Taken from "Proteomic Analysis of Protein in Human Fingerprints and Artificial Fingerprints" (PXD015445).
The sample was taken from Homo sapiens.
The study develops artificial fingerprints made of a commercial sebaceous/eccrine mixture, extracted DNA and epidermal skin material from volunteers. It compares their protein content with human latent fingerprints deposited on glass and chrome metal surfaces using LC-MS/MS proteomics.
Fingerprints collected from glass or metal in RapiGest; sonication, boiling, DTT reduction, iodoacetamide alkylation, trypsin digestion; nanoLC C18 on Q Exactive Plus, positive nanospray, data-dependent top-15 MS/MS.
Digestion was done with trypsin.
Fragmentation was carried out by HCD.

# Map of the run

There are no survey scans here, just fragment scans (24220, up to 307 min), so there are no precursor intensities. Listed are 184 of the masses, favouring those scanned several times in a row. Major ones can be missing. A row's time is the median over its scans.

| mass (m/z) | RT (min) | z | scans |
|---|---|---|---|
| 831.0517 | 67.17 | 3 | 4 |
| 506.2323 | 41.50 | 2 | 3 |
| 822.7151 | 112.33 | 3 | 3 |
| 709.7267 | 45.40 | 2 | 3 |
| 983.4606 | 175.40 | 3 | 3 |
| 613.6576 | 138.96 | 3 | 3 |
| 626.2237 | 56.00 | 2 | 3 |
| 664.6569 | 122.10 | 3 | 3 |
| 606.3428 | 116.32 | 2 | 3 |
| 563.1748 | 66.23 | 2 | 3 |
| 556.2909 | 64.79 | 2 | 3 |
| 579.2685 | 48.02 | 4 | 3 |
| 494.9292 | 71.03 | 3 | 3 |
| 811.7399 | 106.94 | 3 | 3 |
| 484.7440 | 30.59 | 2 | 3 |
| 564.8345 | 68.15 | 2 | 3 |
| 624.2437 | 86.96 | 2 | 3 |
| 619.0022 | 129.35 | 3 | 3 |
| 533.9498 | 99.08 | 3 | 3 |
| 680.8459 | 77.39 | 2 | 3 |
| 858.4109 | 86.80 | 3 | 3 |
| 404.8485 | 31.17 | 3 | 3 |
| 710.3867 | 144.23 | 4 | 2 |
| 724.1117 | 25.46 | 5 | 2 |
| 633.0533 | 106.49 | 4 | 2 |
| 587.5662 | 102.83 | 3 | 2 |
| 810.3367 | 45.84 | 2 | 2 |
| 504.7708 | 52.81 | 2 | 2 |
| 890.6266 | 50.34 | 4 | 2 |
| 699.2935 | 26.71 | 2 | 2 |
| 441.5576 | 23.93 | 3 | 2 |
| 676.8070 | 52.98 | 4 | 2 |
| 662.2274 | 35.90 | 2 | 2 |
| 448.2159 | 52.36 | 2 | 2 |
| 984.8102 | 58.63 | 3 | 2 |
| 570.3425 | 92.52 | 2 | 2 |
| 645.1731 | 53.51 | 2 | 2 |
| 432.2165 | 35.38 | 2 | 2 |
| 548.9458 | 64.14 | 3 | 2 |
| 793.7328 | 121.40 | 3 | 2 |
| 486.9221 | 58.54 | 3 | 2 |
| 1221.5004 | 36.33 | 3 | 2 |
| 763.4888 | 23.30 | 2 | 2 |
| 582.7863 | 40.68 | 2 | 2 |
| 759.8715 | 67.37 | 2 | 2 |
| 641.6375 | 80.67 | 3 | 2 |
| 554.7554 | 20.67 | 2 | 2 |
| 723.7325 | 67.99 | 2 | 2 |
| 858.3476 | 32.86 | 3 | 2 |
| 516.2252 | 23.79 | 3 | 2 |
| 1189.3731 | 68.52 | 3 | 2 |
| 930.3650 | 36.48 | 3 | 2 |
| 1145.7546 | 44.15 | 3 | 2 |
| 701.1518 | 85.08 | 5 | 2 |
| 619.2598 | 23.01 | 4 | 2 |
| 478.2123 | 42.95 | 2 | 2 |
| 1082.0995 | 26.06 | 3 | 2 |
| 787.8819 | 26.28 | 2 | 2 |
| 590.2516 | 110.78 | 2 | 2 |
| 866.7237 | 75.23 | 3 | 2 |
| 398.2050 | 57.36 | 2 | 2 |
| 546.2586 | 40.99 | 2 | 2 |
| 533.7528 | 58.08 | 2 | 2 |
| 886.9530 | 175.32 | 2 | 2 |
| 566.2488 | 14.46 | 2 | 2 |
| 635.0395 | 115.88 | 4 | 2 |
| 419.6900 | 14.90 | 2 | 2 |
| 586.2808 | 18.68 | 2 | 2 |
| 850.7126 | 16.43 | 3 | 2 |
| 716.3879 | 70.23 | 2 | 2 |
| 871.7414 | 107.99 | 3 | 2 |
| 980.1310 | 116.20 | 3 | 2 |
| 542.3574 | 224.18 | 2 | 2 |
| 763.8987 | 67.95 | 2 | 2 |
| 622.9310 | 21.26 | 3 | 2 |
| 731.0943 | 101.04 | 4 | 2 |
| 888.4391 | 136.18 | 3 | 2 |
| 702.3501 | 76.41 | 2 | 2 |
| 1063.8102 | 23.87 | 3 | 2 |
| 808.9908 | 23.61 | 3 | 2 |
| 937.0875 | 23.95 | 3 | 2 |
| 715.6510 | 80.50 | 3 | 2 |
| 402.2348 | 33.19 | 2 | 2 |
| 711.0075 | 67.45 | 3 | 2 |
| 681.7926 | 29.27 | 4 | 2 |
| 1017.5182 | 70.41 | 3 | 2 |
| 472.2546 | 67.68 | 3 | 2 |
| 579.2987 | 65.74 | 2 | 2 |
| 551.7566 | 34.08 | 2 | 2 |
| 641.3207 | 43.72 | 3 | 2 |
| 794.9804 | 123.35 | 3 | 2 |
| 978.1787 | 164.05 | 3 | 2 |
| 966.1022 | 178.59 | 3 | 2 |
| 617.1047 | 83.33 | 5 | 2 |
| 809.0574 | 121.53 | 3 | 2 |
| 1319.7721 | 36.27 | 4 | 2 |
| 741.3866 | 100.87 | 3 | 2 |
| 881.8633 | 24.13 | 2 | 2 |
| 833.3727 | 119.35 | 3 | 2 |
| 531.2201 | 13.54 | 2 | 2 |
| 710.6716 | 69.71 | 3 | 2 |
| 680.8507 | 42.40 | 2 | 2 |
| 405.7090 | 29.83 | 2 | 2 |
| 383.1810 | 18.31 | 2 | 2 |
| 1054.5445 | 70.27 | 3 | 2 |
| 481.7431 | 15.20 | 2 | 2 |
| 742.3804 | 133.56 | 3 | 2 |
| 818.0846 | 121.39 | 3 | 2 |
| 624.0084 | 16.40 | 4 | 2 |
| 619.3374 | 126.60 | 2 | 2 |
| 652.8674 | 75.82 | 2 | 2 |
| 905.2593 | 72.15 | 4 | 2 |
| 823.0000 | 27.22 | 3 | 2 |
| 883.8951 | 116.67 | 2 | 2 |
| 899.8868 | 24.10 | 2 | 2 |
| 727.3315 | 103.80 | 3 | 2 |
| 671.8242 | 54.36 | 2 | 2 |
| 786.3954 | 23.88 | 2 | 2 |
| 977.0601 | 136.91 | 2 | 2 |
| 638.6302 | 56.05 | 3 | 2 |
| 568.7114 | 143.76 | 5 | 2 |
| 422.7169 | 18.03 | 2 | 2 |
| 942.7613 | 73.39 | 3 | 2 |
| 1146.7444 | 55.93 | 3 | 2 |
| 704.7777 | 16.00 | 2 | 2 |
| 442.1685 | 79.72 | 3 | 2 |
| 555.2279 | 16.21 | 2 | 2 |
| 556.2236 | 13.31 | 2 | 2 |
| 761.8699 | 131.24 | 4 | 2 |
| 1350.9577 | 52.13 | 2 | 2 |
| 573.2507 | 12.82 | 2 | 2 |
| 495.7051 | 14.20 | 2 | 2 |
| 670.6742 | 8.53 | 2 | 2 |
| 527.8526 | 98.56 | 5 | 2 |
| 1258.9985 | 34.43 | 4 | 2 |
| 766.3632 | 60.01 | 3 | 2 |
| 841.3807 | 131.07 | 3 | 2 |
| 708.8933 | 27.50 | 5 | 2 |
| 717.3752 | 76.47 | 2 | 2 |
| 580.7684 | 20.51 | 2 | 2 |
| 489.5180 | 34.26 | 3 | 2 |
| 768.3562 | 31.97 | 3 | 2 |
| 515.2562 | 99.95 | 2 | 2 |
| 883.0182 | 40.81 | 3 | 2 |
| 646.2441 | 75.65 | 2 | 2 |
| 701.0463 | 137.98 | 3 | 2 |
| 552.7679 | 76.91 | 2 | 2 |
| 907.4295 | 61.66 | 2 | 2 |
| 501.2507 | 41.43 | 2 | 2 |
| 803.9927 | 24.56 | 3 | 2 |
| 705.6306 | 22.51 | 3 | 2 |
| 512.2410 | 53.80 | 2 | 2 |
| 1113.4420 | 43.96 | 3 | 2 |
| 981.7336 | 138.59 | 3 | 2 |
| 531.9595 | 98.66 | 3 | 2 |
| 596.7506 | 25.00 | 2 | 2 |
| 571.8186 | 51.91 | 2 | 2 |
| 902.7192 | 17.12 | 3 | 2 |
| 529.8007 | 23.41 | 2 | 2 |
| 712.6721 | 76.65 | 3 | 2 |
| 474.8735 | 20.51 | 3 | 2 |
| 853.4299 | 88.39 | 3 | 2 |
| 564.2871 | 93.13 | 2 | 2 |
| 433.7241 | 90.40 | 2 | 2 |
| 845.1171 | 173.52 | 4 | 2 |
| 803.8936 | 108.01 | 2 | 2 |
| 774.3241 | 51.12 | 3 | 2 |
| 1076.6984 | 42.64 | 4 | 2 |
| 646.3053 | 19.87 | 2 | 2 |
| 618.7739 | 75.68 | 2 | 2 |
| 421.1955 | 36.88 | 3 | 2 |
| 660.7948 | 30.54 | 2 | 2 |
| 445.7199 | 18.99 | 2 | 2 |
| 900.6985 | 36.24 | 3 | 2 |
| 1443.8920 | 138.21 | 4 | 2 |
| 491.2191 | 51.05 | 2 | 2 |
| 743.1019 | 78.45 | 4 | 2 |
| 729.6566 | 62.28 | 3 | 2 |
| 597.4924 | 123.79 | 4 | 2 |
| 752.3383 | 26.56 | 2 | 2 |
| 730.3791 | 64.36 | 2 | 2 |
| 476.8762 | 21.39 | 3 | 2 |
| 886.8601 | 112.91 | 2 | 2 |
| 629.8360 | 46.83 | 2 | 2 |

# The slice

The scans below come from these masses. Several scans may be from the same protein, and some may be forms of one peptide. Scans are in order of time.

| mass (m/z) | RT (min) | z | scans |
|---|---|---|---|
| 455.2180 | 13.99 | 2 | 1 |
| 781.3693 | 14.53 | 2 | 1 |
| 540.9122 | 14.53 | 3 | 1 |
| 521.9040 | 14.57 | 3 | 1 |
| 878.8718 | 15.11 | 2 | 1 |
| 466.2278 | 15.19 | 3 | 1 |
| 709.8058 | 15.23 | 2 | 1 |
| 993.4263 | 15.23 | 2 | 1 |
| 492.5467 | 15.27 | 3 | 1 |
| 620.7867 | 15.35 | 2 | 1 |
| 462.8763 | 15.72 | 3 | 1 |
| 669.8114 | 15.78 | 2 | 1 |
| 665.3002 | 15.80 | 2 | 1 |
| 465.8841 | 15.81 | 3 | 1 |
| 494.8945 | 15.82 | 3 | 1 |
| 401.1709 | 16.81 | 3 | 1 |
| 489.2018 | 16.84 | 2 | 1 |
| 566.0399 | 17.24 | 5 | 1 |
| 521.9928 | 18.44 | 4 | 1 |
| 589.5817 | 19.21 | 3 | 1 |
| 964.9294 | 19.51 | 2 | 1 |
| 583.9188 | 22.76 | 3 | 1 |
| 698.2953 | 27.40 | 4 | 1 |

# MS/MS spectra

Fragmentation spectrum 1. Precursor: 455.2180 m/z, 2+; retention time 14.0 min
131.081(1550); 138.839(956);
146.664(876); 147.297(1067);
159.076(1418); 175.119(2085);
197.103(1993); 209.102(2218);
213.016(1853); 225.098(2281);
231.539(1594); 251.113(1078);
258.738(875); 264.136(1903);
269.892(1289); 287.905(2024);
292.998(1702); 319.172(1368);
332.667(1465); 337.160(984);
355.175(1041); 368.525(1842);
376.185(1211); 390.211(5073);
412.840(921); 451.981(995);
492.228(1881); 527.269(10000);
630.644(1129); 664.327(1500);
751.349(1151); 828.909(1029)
Annotation:
- 131.081: a2
- 159.076: b2
- 175.119: y1
- 197.103: SH-28 internal
- 209.102: HA internal
- 225.098: SH internal
- 264.136: y5(2+)
- 319.172: y3
- 332.667: y6(2+)
- 376.185: y7(2+)
- 390.211: y4
- 527.269: y5
- 664.327: y6
- 751.349: y7
Putative IDs:
1. SASHHASGR (99%)
Protein: Hornerin (HRNR, Q86YZ3)

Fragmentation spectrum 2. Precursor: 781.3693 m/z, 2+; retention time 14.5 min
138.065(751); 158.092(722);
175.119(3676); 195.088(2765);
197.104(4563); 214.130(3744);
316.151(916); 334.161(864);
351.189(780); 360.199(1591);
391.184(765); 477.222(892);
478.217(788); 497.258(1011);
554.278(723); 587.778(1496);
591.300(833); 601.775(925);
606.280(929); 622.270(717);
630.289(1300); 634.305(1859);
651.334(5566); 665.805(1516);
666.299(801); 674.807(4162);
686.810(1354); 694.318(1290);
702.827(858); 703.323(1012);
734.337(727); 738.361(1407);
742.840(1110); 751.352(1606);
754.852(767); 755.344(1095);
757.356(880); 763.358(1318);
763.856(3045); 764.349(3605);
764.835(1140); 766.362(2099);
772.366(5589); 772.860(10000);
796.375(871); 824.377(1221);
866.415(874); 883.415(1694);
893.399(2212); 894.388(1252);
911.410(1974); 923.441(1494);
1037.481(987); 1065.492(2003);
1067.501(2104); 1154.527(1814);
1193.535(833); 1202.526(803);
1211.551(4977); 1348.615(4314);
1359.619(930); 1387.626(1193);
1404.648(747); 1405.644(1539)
Annotation:
- 158.092: y1-17
- 175.119: y1
- 195.088: HG internal
- 197.104: b2-17
- 214.130: b2
- 334.161: b3-17
- 351.189: b3
- 360.199: y3
- 391.184: b4-17
- 477.222: PGHGQ internal
- 478.217: b5-17
- 497.258: y4
- 554.278: y5
- 601.775: b13(2+)
- 606.280: y13(2+)
- 622.270: b7-17
- 630.289: b14(2+)
- 634.305: y6-17
- 651.334: y6
- 665.805: y14-18(2+)
- 666.299: y14-17(2+)
- 674.807: y14(2+)
- 694.318: b15(2+)
- 738.361: y7
- 772.366: parent-18(2+)
- 772.860: parent-17(2+)
- 824.377: b9
- 866.415: y8
- 883.415: a10
- 893.399: b10-18
- 894.388: b10-17
- 911.410: b10
- 923.441: y9
- 1065.492: b12
- 1067.501: y11
- 1154.527: y12
- 1193.535: y13-18
- 1211.551: y13
- 1348.615: y14
- 1359.619: a15
- 1387.626: b15
Putative IDs:
1. GRHGSGSGQSPGHGQR (99%)
Protein: Hornerin (HRNR, Q86YZ3)

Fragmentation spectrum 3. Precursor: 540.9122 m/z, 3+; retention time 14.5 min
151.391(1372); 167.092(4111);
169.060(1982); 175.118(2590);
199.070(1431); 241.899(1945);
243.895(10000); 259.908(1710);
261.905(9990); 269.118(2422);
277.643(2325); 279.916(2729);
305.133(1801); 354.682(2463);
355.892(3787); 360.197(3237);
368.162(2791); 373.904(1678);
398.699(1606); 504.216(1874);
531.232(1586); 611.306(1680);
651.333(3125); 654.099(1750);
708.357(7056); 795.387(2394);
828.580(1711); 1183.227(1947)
Annotation:
- 169.060: b2-17
- 175.118: y1
- 277.643: y4(2+)
- 305.133: b3-18
- 354.682: y6(2+)
- 360.197: y3
- 611.306: y5
- 708.357: y6
- 795.387: y7
Putative IDs:
1. GQHSSGSGQSPGH(cam)GQR (40%)
Protein: Hornerin (HRNR, Q86YZ3), if the peptide is right

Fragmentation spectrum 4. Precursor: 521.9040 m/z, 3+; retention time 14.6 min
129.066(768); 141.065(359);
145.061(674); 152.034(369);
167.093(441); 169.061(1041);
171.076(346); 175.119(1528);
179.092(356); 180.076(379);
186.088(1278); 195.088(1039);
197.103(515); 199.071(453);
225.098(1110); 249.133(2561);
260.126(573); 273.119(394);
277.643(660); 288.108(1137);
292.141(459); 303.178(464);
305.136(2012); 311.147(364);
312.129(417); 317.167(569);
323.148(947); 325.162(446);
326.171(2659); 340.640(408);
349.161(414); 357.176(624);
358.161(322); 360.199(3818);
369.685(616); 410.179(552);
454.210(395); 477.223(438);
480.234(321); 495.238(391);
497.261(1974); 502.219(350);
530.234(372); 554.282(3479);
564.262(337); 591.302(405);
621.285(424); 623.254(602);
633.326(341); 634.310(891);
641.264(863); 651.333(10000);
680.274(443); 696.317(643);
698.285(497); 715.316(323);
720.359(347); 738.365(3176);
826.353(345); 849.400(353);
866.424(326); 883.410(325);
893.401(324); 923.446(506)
Annotation:
- 145.061: SG internal
- 167.093: GH-28 internal
- 169.061: b2-17
- 175.119: y1
- 186.088: b2
- 195.088: GH internal
- 197.103: HS-28 internal
- 225.098: HS internal
- 249.133: y4(2+)
- 273.119: SGQ internal
- 277.643: y5(2+)
- 292.141: PGH internal
- 303.178: y2
- 305.136: b3-18
- 312.129: b7-18(2+)
- 323.148: b3
- 326.171: y6(2+)
- 340.640: b8-18(2+)
- 349.161: PGHG internal
- 360.199: y3
- 369.685: y7(2+)
- 410.179: b4
- 477.223: PGHGQ internal
- 480.234: y4-17
- 497.261: y4
- 554.282: y5
- 621.285: y13(2+)
- 623.254: b7-18
- 634.310: y6-17
- 641.264: b7
- 651.333: y6
- 680.274: b8-18
- 698.285: b8
- 720.359: y7-18
- 738.365: y7
- 849.400: y8-17
- 866.424: y8
- 923.446: y9
Putative IDs:
1. GQHSSGSGQSPGHGQR (99%)
Protein: Hornerin (HRNR, Q86YZ3)

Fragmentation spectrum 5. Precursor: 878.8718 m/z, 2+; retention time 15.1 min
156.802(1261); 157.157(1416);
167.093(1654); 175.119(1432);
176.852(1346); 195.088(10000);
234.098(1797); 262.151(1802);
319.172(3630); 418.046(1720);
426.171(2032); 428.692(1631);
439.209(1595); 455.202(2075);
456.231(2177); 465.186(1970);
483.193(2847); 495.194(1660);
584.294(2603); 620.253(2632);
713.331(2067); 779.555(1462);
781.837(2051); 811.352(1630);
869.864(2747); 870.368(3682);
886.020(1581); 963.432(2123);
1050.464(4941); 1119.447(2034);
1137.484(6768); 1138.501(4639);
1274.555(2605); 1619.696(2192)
Annotation:
- 167.093: a2
- 175.119: y1
- 195.088: b2
- 262.151: y2
- 319.172: y3
- 426.171: b5
- 439.209: y4-17
- 455.202: a6
- 456.231: y4
- 465.186: b6-18
- 483.193: b6
- 584.294: y5
- 620.253: b7
- 713.331: y6
- 781.837: y15(2+)
- 869.864: parent-18(2+)
- 870.368: parent-17(2+)
- 963.432: y8
- 1050.464: y9
- 1137.484: y10
- 1274.555: y11
- 1619.696: y16
Putative IDs:
1. HGSGSGHSSSYEQHGSR (99%)
Protein: Hornerin (HRNR, Q86YZ3)

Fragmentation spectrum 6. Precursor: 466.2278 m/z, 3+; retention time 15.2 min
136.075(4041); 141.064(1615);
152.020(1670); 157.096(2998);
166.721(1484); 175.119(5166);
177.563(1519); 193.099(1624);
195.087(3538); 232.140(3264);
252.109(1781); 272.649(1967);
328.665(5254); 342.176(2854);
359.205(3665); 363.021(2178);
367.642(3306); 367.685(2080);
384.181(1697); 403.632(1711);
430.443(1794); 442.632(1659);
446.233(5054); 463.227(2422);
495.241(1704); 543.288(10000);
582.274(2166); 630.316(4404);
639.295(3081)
Annotation:
- 175.119: y1
- 195.087: HG internal
- 342.176: y3-17
- 359.205: y3
- 384.181: b8(2+)
- 446.233: y4
- 495.241: b5
- 543.288: y5
- 582.274: b6
- 630.316: y6
- 639.295: b7
Putative IDs:
1. RHGSGSGQSPSPSR (99%)
Protein: Hornerin (HRNR, Q86YZ3)

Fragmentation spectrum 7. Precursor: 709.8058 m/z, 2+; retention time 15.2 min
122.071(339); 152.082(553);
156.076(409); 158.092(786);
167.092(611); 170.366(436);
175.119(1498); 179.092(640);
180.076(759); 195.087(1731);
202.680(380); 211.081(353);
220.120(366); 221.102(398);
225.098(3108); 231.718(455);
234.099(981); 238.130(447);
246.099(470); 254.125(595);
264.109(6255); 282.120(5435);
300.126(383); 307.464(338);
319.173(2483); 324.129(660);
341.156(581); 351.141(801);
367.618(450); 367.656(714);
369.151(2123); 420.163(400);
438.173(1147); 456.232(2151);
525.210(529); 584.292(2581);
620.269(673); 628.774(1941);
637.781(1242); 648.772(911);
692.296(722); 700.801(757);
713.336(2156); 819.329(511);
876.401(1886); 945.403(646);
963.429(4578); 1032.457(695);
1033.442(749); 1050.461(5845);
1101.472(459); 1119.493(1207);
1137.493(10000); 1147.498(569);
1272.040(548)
Relative to scan 5, the neutral mass is about 338.13 Da lighter. The peaks in common include scan 5's y1, y3, y4, y5, y6, y8, y9 and y10. Shifted by that mass: scan 5's b7 to 282.120 (b3 here).
Annotation:
- 158.092: y1-17
- 167.092: GH-28 internal
- 175.119: y1
- 195.087: GH internal
- 225.098: HS internal
- 254.125: a3
- 264.109: b3-18
- 282.120: b3
- 319.173: y3
- 341.156: a4
- 351.141: b4-18
- 369.151: b4
- 438.173: b5-18
- 456.232: y4
- 525.210: b6-18
- 584.292: y5
- 628.774: y11-18(2+)
- 637.781: y11(2+)
- 700.801: parent-18(2+)
- 713.336: y6
- 876.401: y7
- 963.429: y8
- 1032.457: y9-18
- 1033.442: y9-17
- 1050.461: y9
- 1119.493: y10-18
- 1137.493: y10
Putative IDs:
1. SGHSSSYEQHGSR (99%)
Protein: Hornerin (HRNR, Q86YZ3)

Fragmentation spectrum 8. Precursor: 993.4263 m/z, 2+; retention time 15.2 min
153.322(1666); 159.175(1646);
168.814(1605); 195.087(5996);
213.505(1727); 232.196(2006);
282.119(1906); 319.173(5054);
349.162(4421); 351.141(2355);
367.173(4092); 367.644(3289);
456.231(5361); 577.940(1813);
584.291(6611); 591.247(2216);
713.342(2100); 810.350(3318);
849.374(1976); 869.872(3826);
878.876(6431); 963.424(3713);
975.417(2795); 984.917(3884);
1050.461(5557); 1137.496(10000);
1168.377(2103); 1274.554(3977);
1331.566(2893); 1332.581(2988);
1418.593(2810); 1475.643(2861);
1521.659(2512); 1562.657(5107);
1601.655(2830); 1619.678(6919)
Compared with scan 5, this peptide measures about 229.11 Da heavier. Shared peaks include scan 5's y4, y5, y6, y8, y9, y10, y11 and y16. Moved by the same mass: scan 5's b7 to 849.374 (b9 here).
Annotation:
- 195.087: HG internal
- 282.119: HGS internal
- 319.173: y3
- 349.162: b3-18
- 367.173: b3
- 456.231: y4
- 584.291: y5
- 713.342: y6
- 810.350: y16(2+)
- 849.374: b9
- 869.872: y17-18(2+)
- 878.876: y17(2+)
- 963.424: y8
- 984.917: parent-17(2+)
- 1050.461: y9
- 1137.496: y10
- 1274.554: y11
- 1331.566: y12
- 1332.581: y12+i
- 1418.593: y13
- 1475.643: y14
- 1562.657: y15
- 1601.655: y16-18
- 1619.678: y16
Putative IDs:
1. TQHGSGSGHSSSYEQHGSR (99%)
Protein: Hornerin (HRNR, Q86YZ3)

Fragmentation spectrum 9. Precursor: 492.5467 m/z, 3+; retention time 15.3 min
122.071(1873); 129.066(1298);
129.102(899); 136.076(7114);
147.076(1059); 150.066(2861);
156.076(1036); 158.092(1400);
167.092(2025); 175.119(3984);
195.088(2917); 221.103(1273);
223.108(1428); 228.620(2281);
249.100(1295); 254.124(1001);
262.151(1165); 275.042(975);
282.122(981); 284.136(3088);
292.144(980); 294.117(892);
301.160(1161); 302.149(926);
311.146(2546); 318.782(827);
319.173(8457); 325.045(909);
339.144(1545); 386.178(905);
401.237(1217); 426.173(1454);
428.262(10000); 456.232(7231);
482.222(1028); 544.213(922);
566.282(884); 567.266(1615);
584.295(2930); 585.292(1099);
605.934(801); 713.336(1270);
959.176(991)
Relative to scan 7, the neutral mass is about 57.02 Da heavier. Shared peaks include scan 7's y1, y3, y4, y5 and y6. Shifted by that mass: that scan's b3 to 339.144 (b4 here), b4 to 426.173 (b5 here).
Annotation:
- 136.076: imm Y
- 158.092: y1-17
- 167.092: GH-28 internal
- 175.119: y1
- 195.088: GH internal
- 228.620: y4(2+)
- 262.151: y2
- 282.122: SGH internal
- 284.136: y5-17(2+)
- 301.160: y3-18
- 302.149: y3-17
- 311.146: a4
- 319.173: y3
- 339.144: b4
- 426.173: b5
- 456.232: y4
- 482.222: y8(2+)
- 566.282: y5-18
- 567.266: y5-17
- 584.295: y5
- 713.336: y6
Putative IDs:
1. GSGHSSSYEQHGSR (99%)
Protein: Hornerin (HRNR, Q86YZ3)

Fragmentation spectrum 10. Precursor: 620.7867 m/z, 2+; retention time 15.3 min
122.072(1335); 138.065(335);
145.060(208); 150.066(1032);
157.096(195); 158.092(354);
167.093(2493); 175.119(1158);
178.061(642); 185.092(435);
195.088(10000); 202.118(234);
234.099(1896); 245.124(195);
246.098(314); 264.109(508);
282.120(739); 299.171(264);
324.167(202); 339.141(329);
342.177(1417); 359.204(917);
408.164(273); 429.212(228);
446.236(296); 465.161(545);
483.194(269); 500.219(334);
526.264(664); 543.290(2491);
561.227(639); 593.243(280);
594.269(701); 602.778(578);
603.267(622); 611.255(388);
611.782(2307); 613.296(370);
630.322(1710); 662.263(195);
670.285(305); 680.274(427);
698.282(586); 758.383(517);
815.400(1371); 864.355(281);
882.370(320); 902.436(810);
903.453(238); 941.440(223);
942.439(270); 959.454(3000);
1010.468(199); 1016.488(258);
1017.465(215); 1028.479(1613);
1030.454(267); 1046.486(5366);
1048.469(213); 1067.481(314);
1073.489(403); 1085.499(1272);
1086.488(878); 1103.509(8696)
Compared with scan 6, the neutral mass is about 156.10 Da lighter. The peaks in common include that scan's y1, y3, y4, y5 and y6. Moved by the same mass: that scan's b5 to 339.141 (b4 here), b7 to 483.194 (b6 here).
Annotation:
- 145.060: GS internal
- 157.096: SP-28 internal
- 158.092: y1-17
- 167.093: a2
- 175.119: y1
- 185.092: SP internal
- 195.088: b2
- 245.124: y2-17
- 264.109: b3-18
- 282.120: b3
- 339.141: b4
- 342.177: y3-17
- 359.204: y3
- 408.164: b5-18
- 429.212: y4-17
- 446.236: y4
- 483.194: b6
- 526.264: y5-17
- 543.290: y5
- 593.243: b7-18
- 611.255: b7
- 611.782: parent-18(2+)
- 613.296: y6-17
- 630.322: y6
- 680.274: b8-18
- 698.282: b8
- 758.383: y7
- 815.400: y8
- 864.355: b10-18
- 882.370: b10
- 902.436: y9
- 941.440: y10-18
- 959.454: y10
- 1028.479: y11-18
- 1046.486: y11
- 1085.499: y12-18
- 1086.488: y12-17
- 1103.509: y12
Putative IDs:
1. HGSGSGQSPSPSR (99%)
Protein: Hornerin (HRNR, Q86YZ3)

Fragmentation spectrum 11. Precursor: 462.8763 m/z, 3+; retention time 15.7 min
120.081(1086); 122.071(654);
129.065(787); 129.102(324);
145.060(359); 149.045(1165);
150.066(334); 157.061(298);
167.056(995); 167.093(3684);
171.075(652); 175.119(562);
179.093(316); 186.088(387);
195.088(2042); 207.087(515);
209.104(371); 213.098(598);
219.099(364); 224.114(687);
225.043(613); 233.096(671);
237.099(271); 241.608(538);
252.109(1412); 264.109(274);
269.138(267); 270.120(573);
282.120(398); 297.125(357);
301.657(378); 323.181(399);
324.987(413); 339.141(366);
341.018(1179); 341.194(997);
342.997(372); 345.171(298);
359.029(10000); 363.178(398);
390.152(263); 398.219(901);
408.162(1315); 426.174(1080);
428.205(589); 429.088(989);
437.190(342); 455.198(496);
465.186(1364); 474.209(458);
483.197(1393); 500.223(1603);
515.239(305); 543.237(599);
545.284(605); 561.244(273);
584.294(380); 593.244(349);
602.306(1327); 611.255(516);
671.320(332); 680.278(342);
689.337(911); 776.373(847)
Annotation:
- 120.081: imm F
- 129.102: y1-18
- 145.060: GS internal
- 167.093: a2
- 186.088: GQ internal
- 195.088: b2
- 224.114: GH(cam)-28 internal
- 233.096: b6-18(2+)
- 252.109: GH(cam) internal
- 264.109: b3-18
- 282.120: b3
- 297.125: b7-18(2+)
- 301.657: y5(2+)
- 323.181: y2-18
- 339.141: b4
- 341.194: y2
- 345.171: y6(2+)
- 398.219: y3
- 408.162: b5-18
- 426.174: b5
- 455.198: a6
- 465.186: b6-18
- 483.197: b6
- 545.284: y4
- 593.244: b7-18
- 602.306: y5
- 611.255: b7
- 671.320: y6-18
- 680.278: b8-18
- 689.337: y6
- 776.373: y7
Putative IDs:
1. HGSGSGQSSGFGH(cam)K (70%)
Protein: Hornerin (HRNR, Q86YZ3), if the peptide is right

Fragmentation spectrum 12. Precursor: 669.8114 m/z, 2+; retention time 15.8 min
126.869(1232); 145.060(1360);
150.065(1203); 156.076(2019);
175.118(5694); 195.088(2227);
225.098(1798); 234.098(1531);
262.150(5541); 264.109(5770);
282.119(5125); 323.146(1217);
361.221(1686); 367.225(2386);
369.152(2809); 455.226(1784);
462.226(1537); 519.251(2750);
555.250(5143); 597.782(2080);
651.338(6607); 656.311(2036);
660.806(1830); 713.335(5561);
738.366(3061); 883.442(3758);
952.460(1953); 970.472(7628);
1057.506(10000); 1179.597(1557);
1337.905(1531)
Annotation:
- 145.060: b2
- 175.118: y1
- 195.088: GH internal
- 225.098: HS internal
- 262.150: y2
- 264.109: b3-18
- 282.119: b3
- 323.146: GHQ internal
- 369.152: b4
- 519.251: y4
- 597.782: y11(2+)
- 656.311: y5
- 660.806: parent-18(2+)
- 713.335: y6
- 883.442: y8
- 952.460: y9-18
- 970.472: y9
- 1057.506: y10
Putative IDs:
1. SGHSSGLGHQESR (99%)
Protein: Hornerin (HRNR, Q86YZ3)

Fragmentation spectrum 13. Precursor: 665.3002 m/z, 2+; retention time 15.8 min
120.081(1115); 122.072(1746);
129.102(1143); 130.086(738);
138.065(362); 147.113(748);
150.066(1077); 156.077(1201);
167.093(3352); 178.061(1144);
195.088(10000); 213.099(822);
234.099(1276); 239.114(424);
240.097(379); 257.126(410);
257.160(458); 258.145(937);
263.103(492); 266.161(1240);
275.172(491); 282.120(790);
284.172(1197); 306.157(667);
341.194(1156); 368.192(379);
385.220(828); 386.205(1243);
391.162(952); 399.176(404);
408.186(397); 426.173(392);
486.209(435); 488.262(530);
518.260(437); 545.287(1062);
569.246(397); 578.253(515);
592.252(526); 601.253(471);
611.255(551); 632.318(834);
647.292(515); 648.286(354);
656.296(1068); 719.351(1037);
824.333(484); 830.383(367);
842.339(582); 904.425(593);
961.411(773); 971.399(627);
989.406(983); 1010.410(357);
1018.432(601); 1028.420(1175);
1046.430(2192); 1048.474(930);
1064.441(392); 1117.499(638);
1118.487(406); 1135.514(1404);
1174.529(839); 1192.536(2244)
Annotation:
- 120.081: imm F
- 129.102: y1-18
- 130.086: y1-17
- 147.113: y1
- 167.093: a2
- 195.088: b2
- 266.161: y2-18
- 282.120: b3
- 284.172: y2
- 341.194: y3
- 399.176: GFGH internal
- 426.173: b5
- 488.262: y4
- 545.287: y5
- 592.252: b13(2+)
- 611.255: b7
- 632.318: y6
- 656.296: parent-18(2+)
- 719.351: y7
- 824.333: b10-18
- 830.383: y8-17
- 842.339: b10
- 904.425: y9
- 961.411: a11
- 971.399: b11-18
- 989.406: b11
- 1018.432: a12
- 1028.420: b12-18
- 1046.430: b12
- 1048.474: y11
- 1117.499: y12-18
- 1118.487: y12-17
- 1135.514: y12
- 1174.529: y13-18
- 1192.536: y13
Putative IDs:
1. HGSGSGQSSGFGHK (99%)
Protein: Hornerin (HRNR, Q86YZ3)

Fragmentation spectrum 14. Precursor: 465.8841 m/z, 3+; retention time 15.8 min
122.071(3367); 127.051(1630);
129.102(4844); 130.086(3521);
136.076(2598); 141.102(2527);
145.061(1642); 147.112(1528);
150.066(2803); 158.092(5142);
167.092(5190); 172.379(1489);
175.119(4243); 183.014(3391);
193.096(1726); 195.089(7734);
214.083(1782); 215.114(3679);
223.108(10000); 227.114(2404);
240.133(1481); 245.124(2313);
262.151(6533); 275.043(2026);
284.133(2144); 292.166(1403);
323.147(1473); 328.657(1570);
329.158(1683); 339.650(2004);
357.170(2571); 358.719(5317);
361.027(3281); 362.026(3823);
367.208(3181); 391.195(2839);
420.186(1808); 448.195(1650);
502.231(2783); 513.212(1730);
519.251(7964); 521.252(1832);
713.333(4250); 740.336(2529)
Compared with scan 12, the neutral mass is about 57.02 Da heavier. The peaks in common include scan 12's y1, y2, y4 and y6.
Annotation:
- 127.051: b2-18
- 145.061: b2
- 158.092: y1-17
- 175.119: y1
- 245.124: y2-17
- 262.151: y2
- 323.147: GHQ internal
- 328.657: y5(2+)
- 357.170: y6(2+)
- 391.195: y3
- 502.231: y4-17
- 513.212: b6
- 519.251: y4
- 713.333: y6
- 740.336: b9
Putative IDs:
1. GSGHSSGLGHQESR (99%)
Protein: Hornerin (HRNR, Q86YZ3)

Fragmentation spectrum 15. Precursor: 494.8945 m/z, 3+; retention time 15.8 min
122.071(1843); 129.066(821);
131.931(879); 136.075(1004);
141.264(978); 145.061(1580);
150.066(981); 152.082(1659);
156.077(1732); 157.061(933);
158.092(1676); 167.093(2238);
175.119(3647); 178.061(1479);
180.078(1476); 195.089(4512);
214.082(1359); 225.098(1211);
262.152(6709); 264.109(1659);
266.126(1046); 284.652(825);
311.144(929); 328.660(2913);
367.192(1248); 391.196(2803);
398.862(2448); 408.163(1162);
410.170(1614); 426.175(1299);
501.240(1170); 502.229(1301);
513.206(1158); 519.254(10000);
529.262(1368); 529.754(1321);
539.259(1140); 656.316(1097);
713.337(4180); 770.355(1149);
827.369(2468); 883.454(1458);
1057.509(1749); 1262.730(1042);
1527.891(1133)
Relative to scan 14, this peptide measures about 87.03 Da heavier. Shared peaks include that scan's y1, y2, y3, y4, y5(2+) and y6. Shifted by that mass: that scan's b9 to 827.369 (b10 here).
Annotation:
- 145.061: b2
- 158.092: y1-17
- 167.093: GH-28 internal
- 175.119: y1
- 195.089: GH internal
- 214.082: b3-18
- 225.098: HS internal
- 262.152: y2
- 266.126: HQ internal
- 328.660: y5(2+)
- 391.196: y3
- 408.163: b5-18
- 426.175: b5
- 501.240: y4-18
- 502.229: y4-17
- 513.206: b6
- 519.254: y4
- 529.262: y10(2+)
- 656.316: y5
- 713.337: y6
- 770.355: b9
- 827.369: b10
- 883.454: y8
- 1057.509: y10
Putative IDs:
1. SGSGHSSGLGHQESR (99%)
Protein: Hornerin (HRNR, Q86YZ3)

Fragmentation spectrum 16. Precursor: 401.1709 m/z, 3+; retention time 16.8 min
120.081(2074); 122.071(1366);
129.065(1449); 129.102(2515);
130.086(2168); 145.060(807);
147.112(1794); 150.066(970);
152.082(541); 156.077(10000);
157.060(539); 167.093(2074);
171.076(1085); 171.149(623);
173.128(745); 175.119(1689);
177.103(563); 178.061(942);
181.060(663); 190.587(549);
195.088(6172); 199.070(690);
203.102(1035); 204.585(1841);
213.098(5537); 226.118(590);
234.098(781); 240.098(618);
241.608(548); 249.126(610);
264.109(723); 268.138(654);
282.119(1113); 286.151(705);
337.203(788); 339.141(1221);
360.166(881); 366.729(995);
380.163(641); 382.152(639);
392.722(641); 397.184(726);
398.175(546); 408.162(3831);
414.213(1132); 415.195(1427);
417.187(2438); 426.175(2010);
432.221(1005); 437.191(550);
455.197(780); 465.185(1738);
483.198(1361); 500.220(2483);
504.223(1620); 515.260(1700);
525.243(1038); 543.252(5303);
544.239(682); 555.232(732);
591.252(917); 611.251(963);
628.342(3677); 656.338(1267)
Relative to scan 13, this peptide measures about 128.09 Da lighter. Recurring here: that scan's b2, b3, b5 and b7. Shifted by that mass: scan 13's y2 to 156.077 (y1 here), y3 to 213.098 (y2 here), y4 to 360.166 (y3 here), y5 to 417.187 (y4 here), y6 to 504.223 (y5 here).
Annotation:
- 120.081: imm F
- 145.060: GS internal
- 156.077: y1
- 167.093: a2
- 195.088: b2
- 204.585: b5-18(2+)
- 213.098: y2
- 264.109: b3-18
- 282.119: b3
- 339.141: b4
- 360.166: y3
- 380.163: y8-17(2+)
- 398.175: a5
- 408.162: b5-18
- 417.187: y4
- 426.175: b5
- 455.197: a6
- 465.185: b6-18
- 483.198: b6
- 504.223: y5
- 591.252: y6
- 611.251: b7
Putative IDs:
1. HGSGSGQSSGFGH (99%)
Protein: Hornerin (HRNR, Q86YZ3)

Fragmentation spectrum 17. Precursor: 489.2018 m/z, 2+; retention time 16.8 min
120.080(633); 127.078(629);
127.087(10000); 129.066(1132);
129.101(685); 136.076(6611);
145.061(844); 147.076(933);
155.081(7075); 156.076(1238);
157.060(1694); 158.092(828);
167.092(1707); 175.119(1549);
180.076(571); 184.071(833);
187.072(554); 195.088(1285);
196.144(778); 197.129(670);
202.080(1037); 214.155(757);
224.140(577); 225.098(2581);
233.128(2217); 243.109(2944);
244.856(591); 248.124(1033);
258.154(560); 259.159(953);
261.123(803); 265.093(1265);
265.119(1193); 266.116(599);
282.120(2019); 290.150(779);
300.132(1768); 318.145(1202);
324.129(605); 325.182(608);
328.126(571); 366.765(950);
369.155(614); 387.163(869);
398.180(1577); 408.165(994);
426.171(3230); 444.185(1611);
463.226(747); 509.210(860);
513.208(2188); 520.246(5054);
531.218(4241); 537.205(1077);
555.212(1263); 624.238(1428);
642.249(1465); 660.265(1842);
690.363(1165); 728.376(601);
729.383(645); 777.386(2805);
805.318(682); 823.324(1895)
Annotation:
- 127.087: a2
- 136.076: imm Y
- 145.061: SG internal
- 155.081: b2
- 167.092: GH-28 internal
- 195.088: GH internal
- 225.098: y2-18
- 233.128: PY-28 internal
- 243.109: y2
- 261.123: PY internal
- 266.116: y6(2+)
- 282.120: y3-18
- 290.150: a3
- 300.132: y3
- 318.145: b3
- 369.155: y4-18
- 387.163: y4
- 426.171: y5-18
- 444.185: y5
- 513.208: y6-18
- 531.218: y6
- 642.249: y7-18
- 660.265: y7
- 805.318: y8-18
- 823.324: y8
Putative IDs:
1. GPYESGSGHS (99%)
Protein: Hornerin (HRNR, Q86YZ3)

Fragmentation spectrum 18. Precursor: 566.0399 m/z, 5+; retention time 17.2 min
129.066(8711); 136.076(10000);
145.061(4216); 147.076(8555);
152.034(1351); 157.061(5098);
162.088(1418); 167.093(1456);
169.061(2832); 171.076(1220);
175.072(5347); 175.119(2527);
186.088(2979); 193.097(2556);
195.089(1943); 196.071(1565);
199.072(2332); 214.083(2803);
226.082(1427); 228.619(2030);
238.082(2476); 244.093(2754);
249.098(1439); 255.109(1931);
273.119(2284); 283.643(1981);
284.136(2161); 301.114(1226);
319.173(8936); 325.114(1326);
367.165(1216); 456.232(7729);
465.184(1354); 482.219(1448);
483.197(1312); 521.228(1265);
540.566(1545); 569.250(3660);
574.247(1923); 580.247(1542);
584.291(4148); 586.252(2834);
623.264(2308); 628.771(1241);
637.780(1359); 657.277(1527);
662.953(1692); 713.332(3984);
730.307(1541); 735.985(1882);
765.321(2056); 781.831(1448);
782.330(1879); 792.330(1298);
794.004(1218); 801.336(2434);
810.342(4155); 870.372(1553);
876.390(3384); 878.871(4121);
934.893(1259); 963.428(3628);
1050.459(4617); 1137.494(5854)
Relative to scan 8, this peptide measures about 840.33 Da heavier. The peaks in common include scan 8's y4, y5, y6, y8, y9, y10, y16(2+) and y17(2+).
Annotation:
- 136.076: imm Y
- 145.061: SG internal
- 147.076: a2
- 157.061: b2-18
- 167.093: HG-28 internal
- 175.072: b2
- 175.119: y1
- 186.088: GQ internal
- 195.089: HG internal
- 228.619: y4(2+)
- 244.093: b3-18
- 255.109: SGQ-18 internal
- 273.119: SGQ internal
- 283.643: y5-18(2+)
- 284.136: y5-17(2+)
- 301.114: b4-18
- 319.173: y3
- 456.232: y4
- 482.219: y8(2+)
- 540.566: y16(3+)
- 569.250: y10(2+)
- 584.291: y5
- 586.252: y17(3+)
- 628.771: y11-18(2+)
- 637.780: y11(2+)
- 713.332: y6
- 735.985: y21(3+)
- 781.831: y15(2+)
- 782.330: y15(2+)+i
- 794.004: y23(3+)
- 801.336: y16-18(2+)
- 810.342: y16(2+)
- 876.390: y7
- 878.871: y17(2+)
- 963.428: y8
- 1050.459: y9
- 1137.494: y10
Putative IDs:
1. SSSGQSSGYTQHGSGSGHSSSYEQHGSR (99%)
Protein: Hornerin (HRNR, Q86YZ3)

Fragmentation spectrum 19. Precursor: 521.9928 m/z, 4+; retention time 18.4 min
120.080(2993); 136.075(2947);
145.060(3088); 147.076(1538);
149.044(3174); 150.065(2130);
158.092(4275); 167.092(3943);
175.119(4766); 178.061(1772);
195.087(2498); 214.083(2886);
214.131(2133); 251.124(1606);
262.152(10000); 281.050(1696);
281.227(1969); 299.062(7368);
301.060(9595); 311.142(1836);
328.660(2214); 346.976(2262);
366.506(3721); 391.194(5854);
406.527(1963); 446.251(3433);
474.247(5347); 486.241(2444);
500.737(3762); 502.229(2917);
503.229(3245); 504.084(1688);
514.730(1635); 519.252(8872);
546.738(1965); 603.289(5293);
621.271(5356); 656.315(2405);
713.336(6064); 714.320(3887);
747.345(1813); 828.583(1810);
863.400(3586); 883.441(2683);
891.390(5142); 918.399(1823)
Relative to scan 15, this peptide measures about 602.28 Da heavier. Recurring here: scan 15's y1, y2, y3, y4, y5, y5(2+), y6 and y8. Shifted by that mass: scan 15's b2 to 747.345 (b7 here).
Annotation:
- 136.075: imm Y
- 145.060: SG internal
- 158.092: y1-17
- 167.092: GH-28 internal
- 175.119: y1
- 195.087: GH internal
- 214.131: b2
- 251.124: y4-18(2+)
- 262.152: y2
- 328.660: y5(2+)
- 391.194: y3
- 446.251: a4
- 474.247: b4
- 502.229: y4-17
- 514.730: b10(2+)
- 519.252: y4
- 603.289: b5
- 621.271: b13-18(2+)
- 656.315: y5
- 713.336: y6
- 747.345: b7
- 863.400: a9
- 883.441: y8
- 891.390: b9
Putative IDs:
1. RGPYESGSGHSSGLGHQESR (99%)
Protein: Hornerin (HRNR, Q86YZ3)

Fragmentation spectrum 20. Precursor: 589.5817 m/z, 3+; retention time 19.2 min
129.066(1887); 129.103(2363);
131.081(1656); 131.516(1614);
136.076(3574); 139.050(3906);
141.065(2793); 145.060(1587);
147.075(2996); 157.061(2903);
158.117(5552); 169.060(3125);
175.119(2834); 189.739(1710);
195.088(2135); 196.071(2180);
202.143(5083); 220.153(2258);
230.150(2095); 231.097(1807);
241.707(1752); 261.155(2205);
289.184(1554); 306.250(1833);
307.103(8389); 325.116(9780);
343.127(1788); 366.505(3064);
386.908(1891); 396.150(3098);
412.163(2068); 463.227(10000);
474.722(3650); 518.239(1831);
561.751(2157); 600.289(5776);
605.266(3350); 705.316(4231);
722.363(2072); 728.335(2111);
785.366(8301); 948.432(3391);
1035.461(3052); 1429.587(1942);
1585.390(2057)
Annotation:
- 129.066: AG internal
- 136.076: imm Y
- 141.065: a2
- 145.060: GS internal
- 169.060: b2
- 175.119: y1
- 195.088: HG internal
- 325.116: b4-18
- 343.127: b4
- 396.150: b5-18
- 463.227: y5
- 474.722: y9(2+)
- 518.239: y10(2+)
- 561.751: y11(2+)
- 600.289: y6
- 605.266: y12(2+)
- 728.335: y7
- 785.366: y8
- 948.432: y9
- 1035.461: y10
Putative IDs:
1. (pyro)-QGSSAGSSSSYGQHGSGSR (99%)
Protein: Hornerin (HRNR, Q86YZ3)

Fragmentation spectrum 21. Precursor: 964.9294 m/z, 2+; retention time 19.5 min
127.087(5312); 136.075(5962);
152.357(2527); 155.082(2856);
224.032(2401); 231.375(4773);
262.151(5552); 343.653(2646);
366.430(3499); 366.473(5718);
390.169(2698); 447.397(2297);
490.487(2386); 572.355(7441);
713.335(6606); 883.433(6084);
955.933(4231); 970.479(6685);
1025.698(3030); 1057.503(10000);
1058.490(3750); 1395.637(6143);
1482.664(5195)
Against scan 19, this peptide measures about 156.10 Da lighter. Recurring here: that scan's y2, y6 and y8.
Annotation:
- 127.087: a2
- 136.075: imm Y
- 155.082: b2
- 262.151: y2
- 390.169: PYE internal
- 713.335: y6
- 883.433: y8
- 970.479: y9
- 1057.503: y10
- 1395.637: y14
- 1482.664: y15
Putative IDs:
1. GPYESGSGHSSGLGHQESR (90%)
Protein: Hornerin (HRNR, Q86YZ3)

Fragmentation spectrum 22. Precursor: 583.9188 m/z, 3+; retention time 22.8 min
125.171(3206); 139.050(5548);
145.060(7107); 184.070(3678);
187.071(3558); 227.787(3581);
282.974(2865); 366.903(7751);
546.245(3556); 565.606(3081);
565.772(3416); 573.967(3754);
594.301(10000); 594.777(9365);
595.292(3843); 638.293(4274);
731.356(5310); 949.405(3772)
Annotation:
- 145.060: b2
- 184.070: b3-18
- 187.071: GQ(deam) internal
- 546.245: y11(2+)
- 594.301: y6
- 594.777: y12(2+)
- 638.293: y13(2+)
- 731.356: y7
Putative IDs:
1. GSGSGQ(deam)SPSSGQ(deam)HGTGFGR (85%)
Protein: Hornerin (HRNR, Q86YZ3)

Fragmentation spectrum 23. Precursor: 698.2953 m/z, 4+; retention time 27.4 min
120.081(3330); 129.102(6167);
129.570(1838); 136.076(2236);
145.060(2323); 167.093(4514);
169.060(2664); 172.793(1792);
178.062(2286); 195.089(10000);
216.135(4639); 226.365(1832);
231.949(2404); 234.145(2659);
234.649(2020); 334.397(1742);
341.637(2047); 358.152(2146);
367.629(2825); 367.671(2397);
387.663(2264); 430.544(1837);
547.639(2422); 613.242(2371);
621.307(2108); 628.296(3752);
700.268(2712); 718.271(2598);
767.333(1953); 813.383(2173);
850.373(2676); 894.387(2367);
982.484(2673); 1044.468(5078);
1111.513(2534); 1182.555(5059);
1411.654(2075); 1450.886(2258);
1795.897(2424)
Annotation:
- 120.081: imm F
- 129.102: y1-18
- 136.076: imm Y
- 145.060: SG internal
- 167.093: a2
- 195.089: b2
- 216.135: y2-18
- 234.145: y2
- 358.152: b3
- 613.242: b6-18
- 628.296: y6
- 700.268: b7-18
- 718.271: b7
- 813.383: y8
- 850.373: y17(2+)
- 1044.468: y11
Putative IDs:
1. GHYESGSGQTSGFGQHESGSGQSSGYSK (90%)
Protein: Hornerin (HRNR, Q86YZ3)

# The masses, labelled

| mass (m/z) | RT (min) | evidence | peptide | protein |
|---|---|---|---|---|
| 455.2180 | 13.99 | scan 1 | SASHHASGR | HRNR |
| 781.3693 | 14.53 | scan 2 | GRHGSGSGQSPGHGQR | HRNR |
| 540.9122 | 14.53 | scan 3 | GQHSSGSGQSPGH(cam)GQR (only a guess) | HRNR, if the peptide is right |
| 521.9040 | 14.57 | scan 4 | GQHSSGSGQSPGHGQR | HRNR |
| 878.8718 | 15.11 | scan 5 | HGSGSGHSSSYEQHGSR | HRNR |
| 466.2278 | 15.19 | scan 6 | RHGSGSGQSPSPSR | HRNR |
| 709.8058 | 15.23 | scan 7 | SGHSSSYEQHGSR | HRNR |
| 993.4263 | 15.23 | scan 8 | TQHGSGSGHSSSYEQHGSR | HRNR |
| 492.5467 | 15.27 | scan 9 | GSGHSSSYEQHGSR | HRNR |
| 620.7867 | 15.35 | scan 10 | HGSGSGQSPSPSR | HRNR |
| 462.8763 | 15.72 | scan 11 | HGSGSGQSSGFGH(cam)K (uncertain) | HRNR, if the peptide is right |
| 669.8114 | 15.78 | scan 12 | SGHSSGLGHQESR | HRNR |
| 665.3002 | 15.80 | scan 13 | HGSGSGQSSGFGHK | HRNR |
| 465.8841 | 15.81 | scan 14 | GSGHSSGLGHQESR | HRNR |
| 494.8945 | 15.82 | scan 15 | SGSGHSSGLGHQESR | HRNR |
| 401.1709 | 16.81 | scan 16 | HGSGSGQSSGFGH | HRNR |
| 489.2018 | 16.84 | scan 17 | GPYESGSGHS | HRNR |
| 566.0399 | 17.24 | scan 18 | SSSGQSSGYTQHGSGSGHSSSYEQHGSR | HRNR |
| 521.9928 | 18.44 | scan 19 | RGPYESGSGHSSGLGHQESR | HRNR |
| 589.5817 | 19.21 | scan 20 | (pyro)-QGSSAGSSSSYGQHGSGSR | HRNR |
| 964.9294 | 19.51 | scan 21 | GPYESGSGHSSGLGHQESR | HRNR |
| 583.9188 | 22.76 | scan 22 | GSGSGQ(deam)SPSSGQ(deam)HGTGFGR | HRNR |
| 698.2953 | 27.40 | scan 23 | GHYESGSGQTSGFGQHESGSGQSSGYSK | HRNR |

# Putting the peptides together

- Scans 1, 2, 4, 5, 6, 7, 8, 9, 10, 12, 13, 14, 15, 16, 17, 18, 19, 20, 21, 22 and 23: 21 peptides of Hornerin (HRNR, Q86YZ3). These scans cover residues 336-363, 414-448, 507-525, 532-545, 571-590, 872-896 and 922-963 of its 2850 residues. Scans 3 and 11 may belong here too.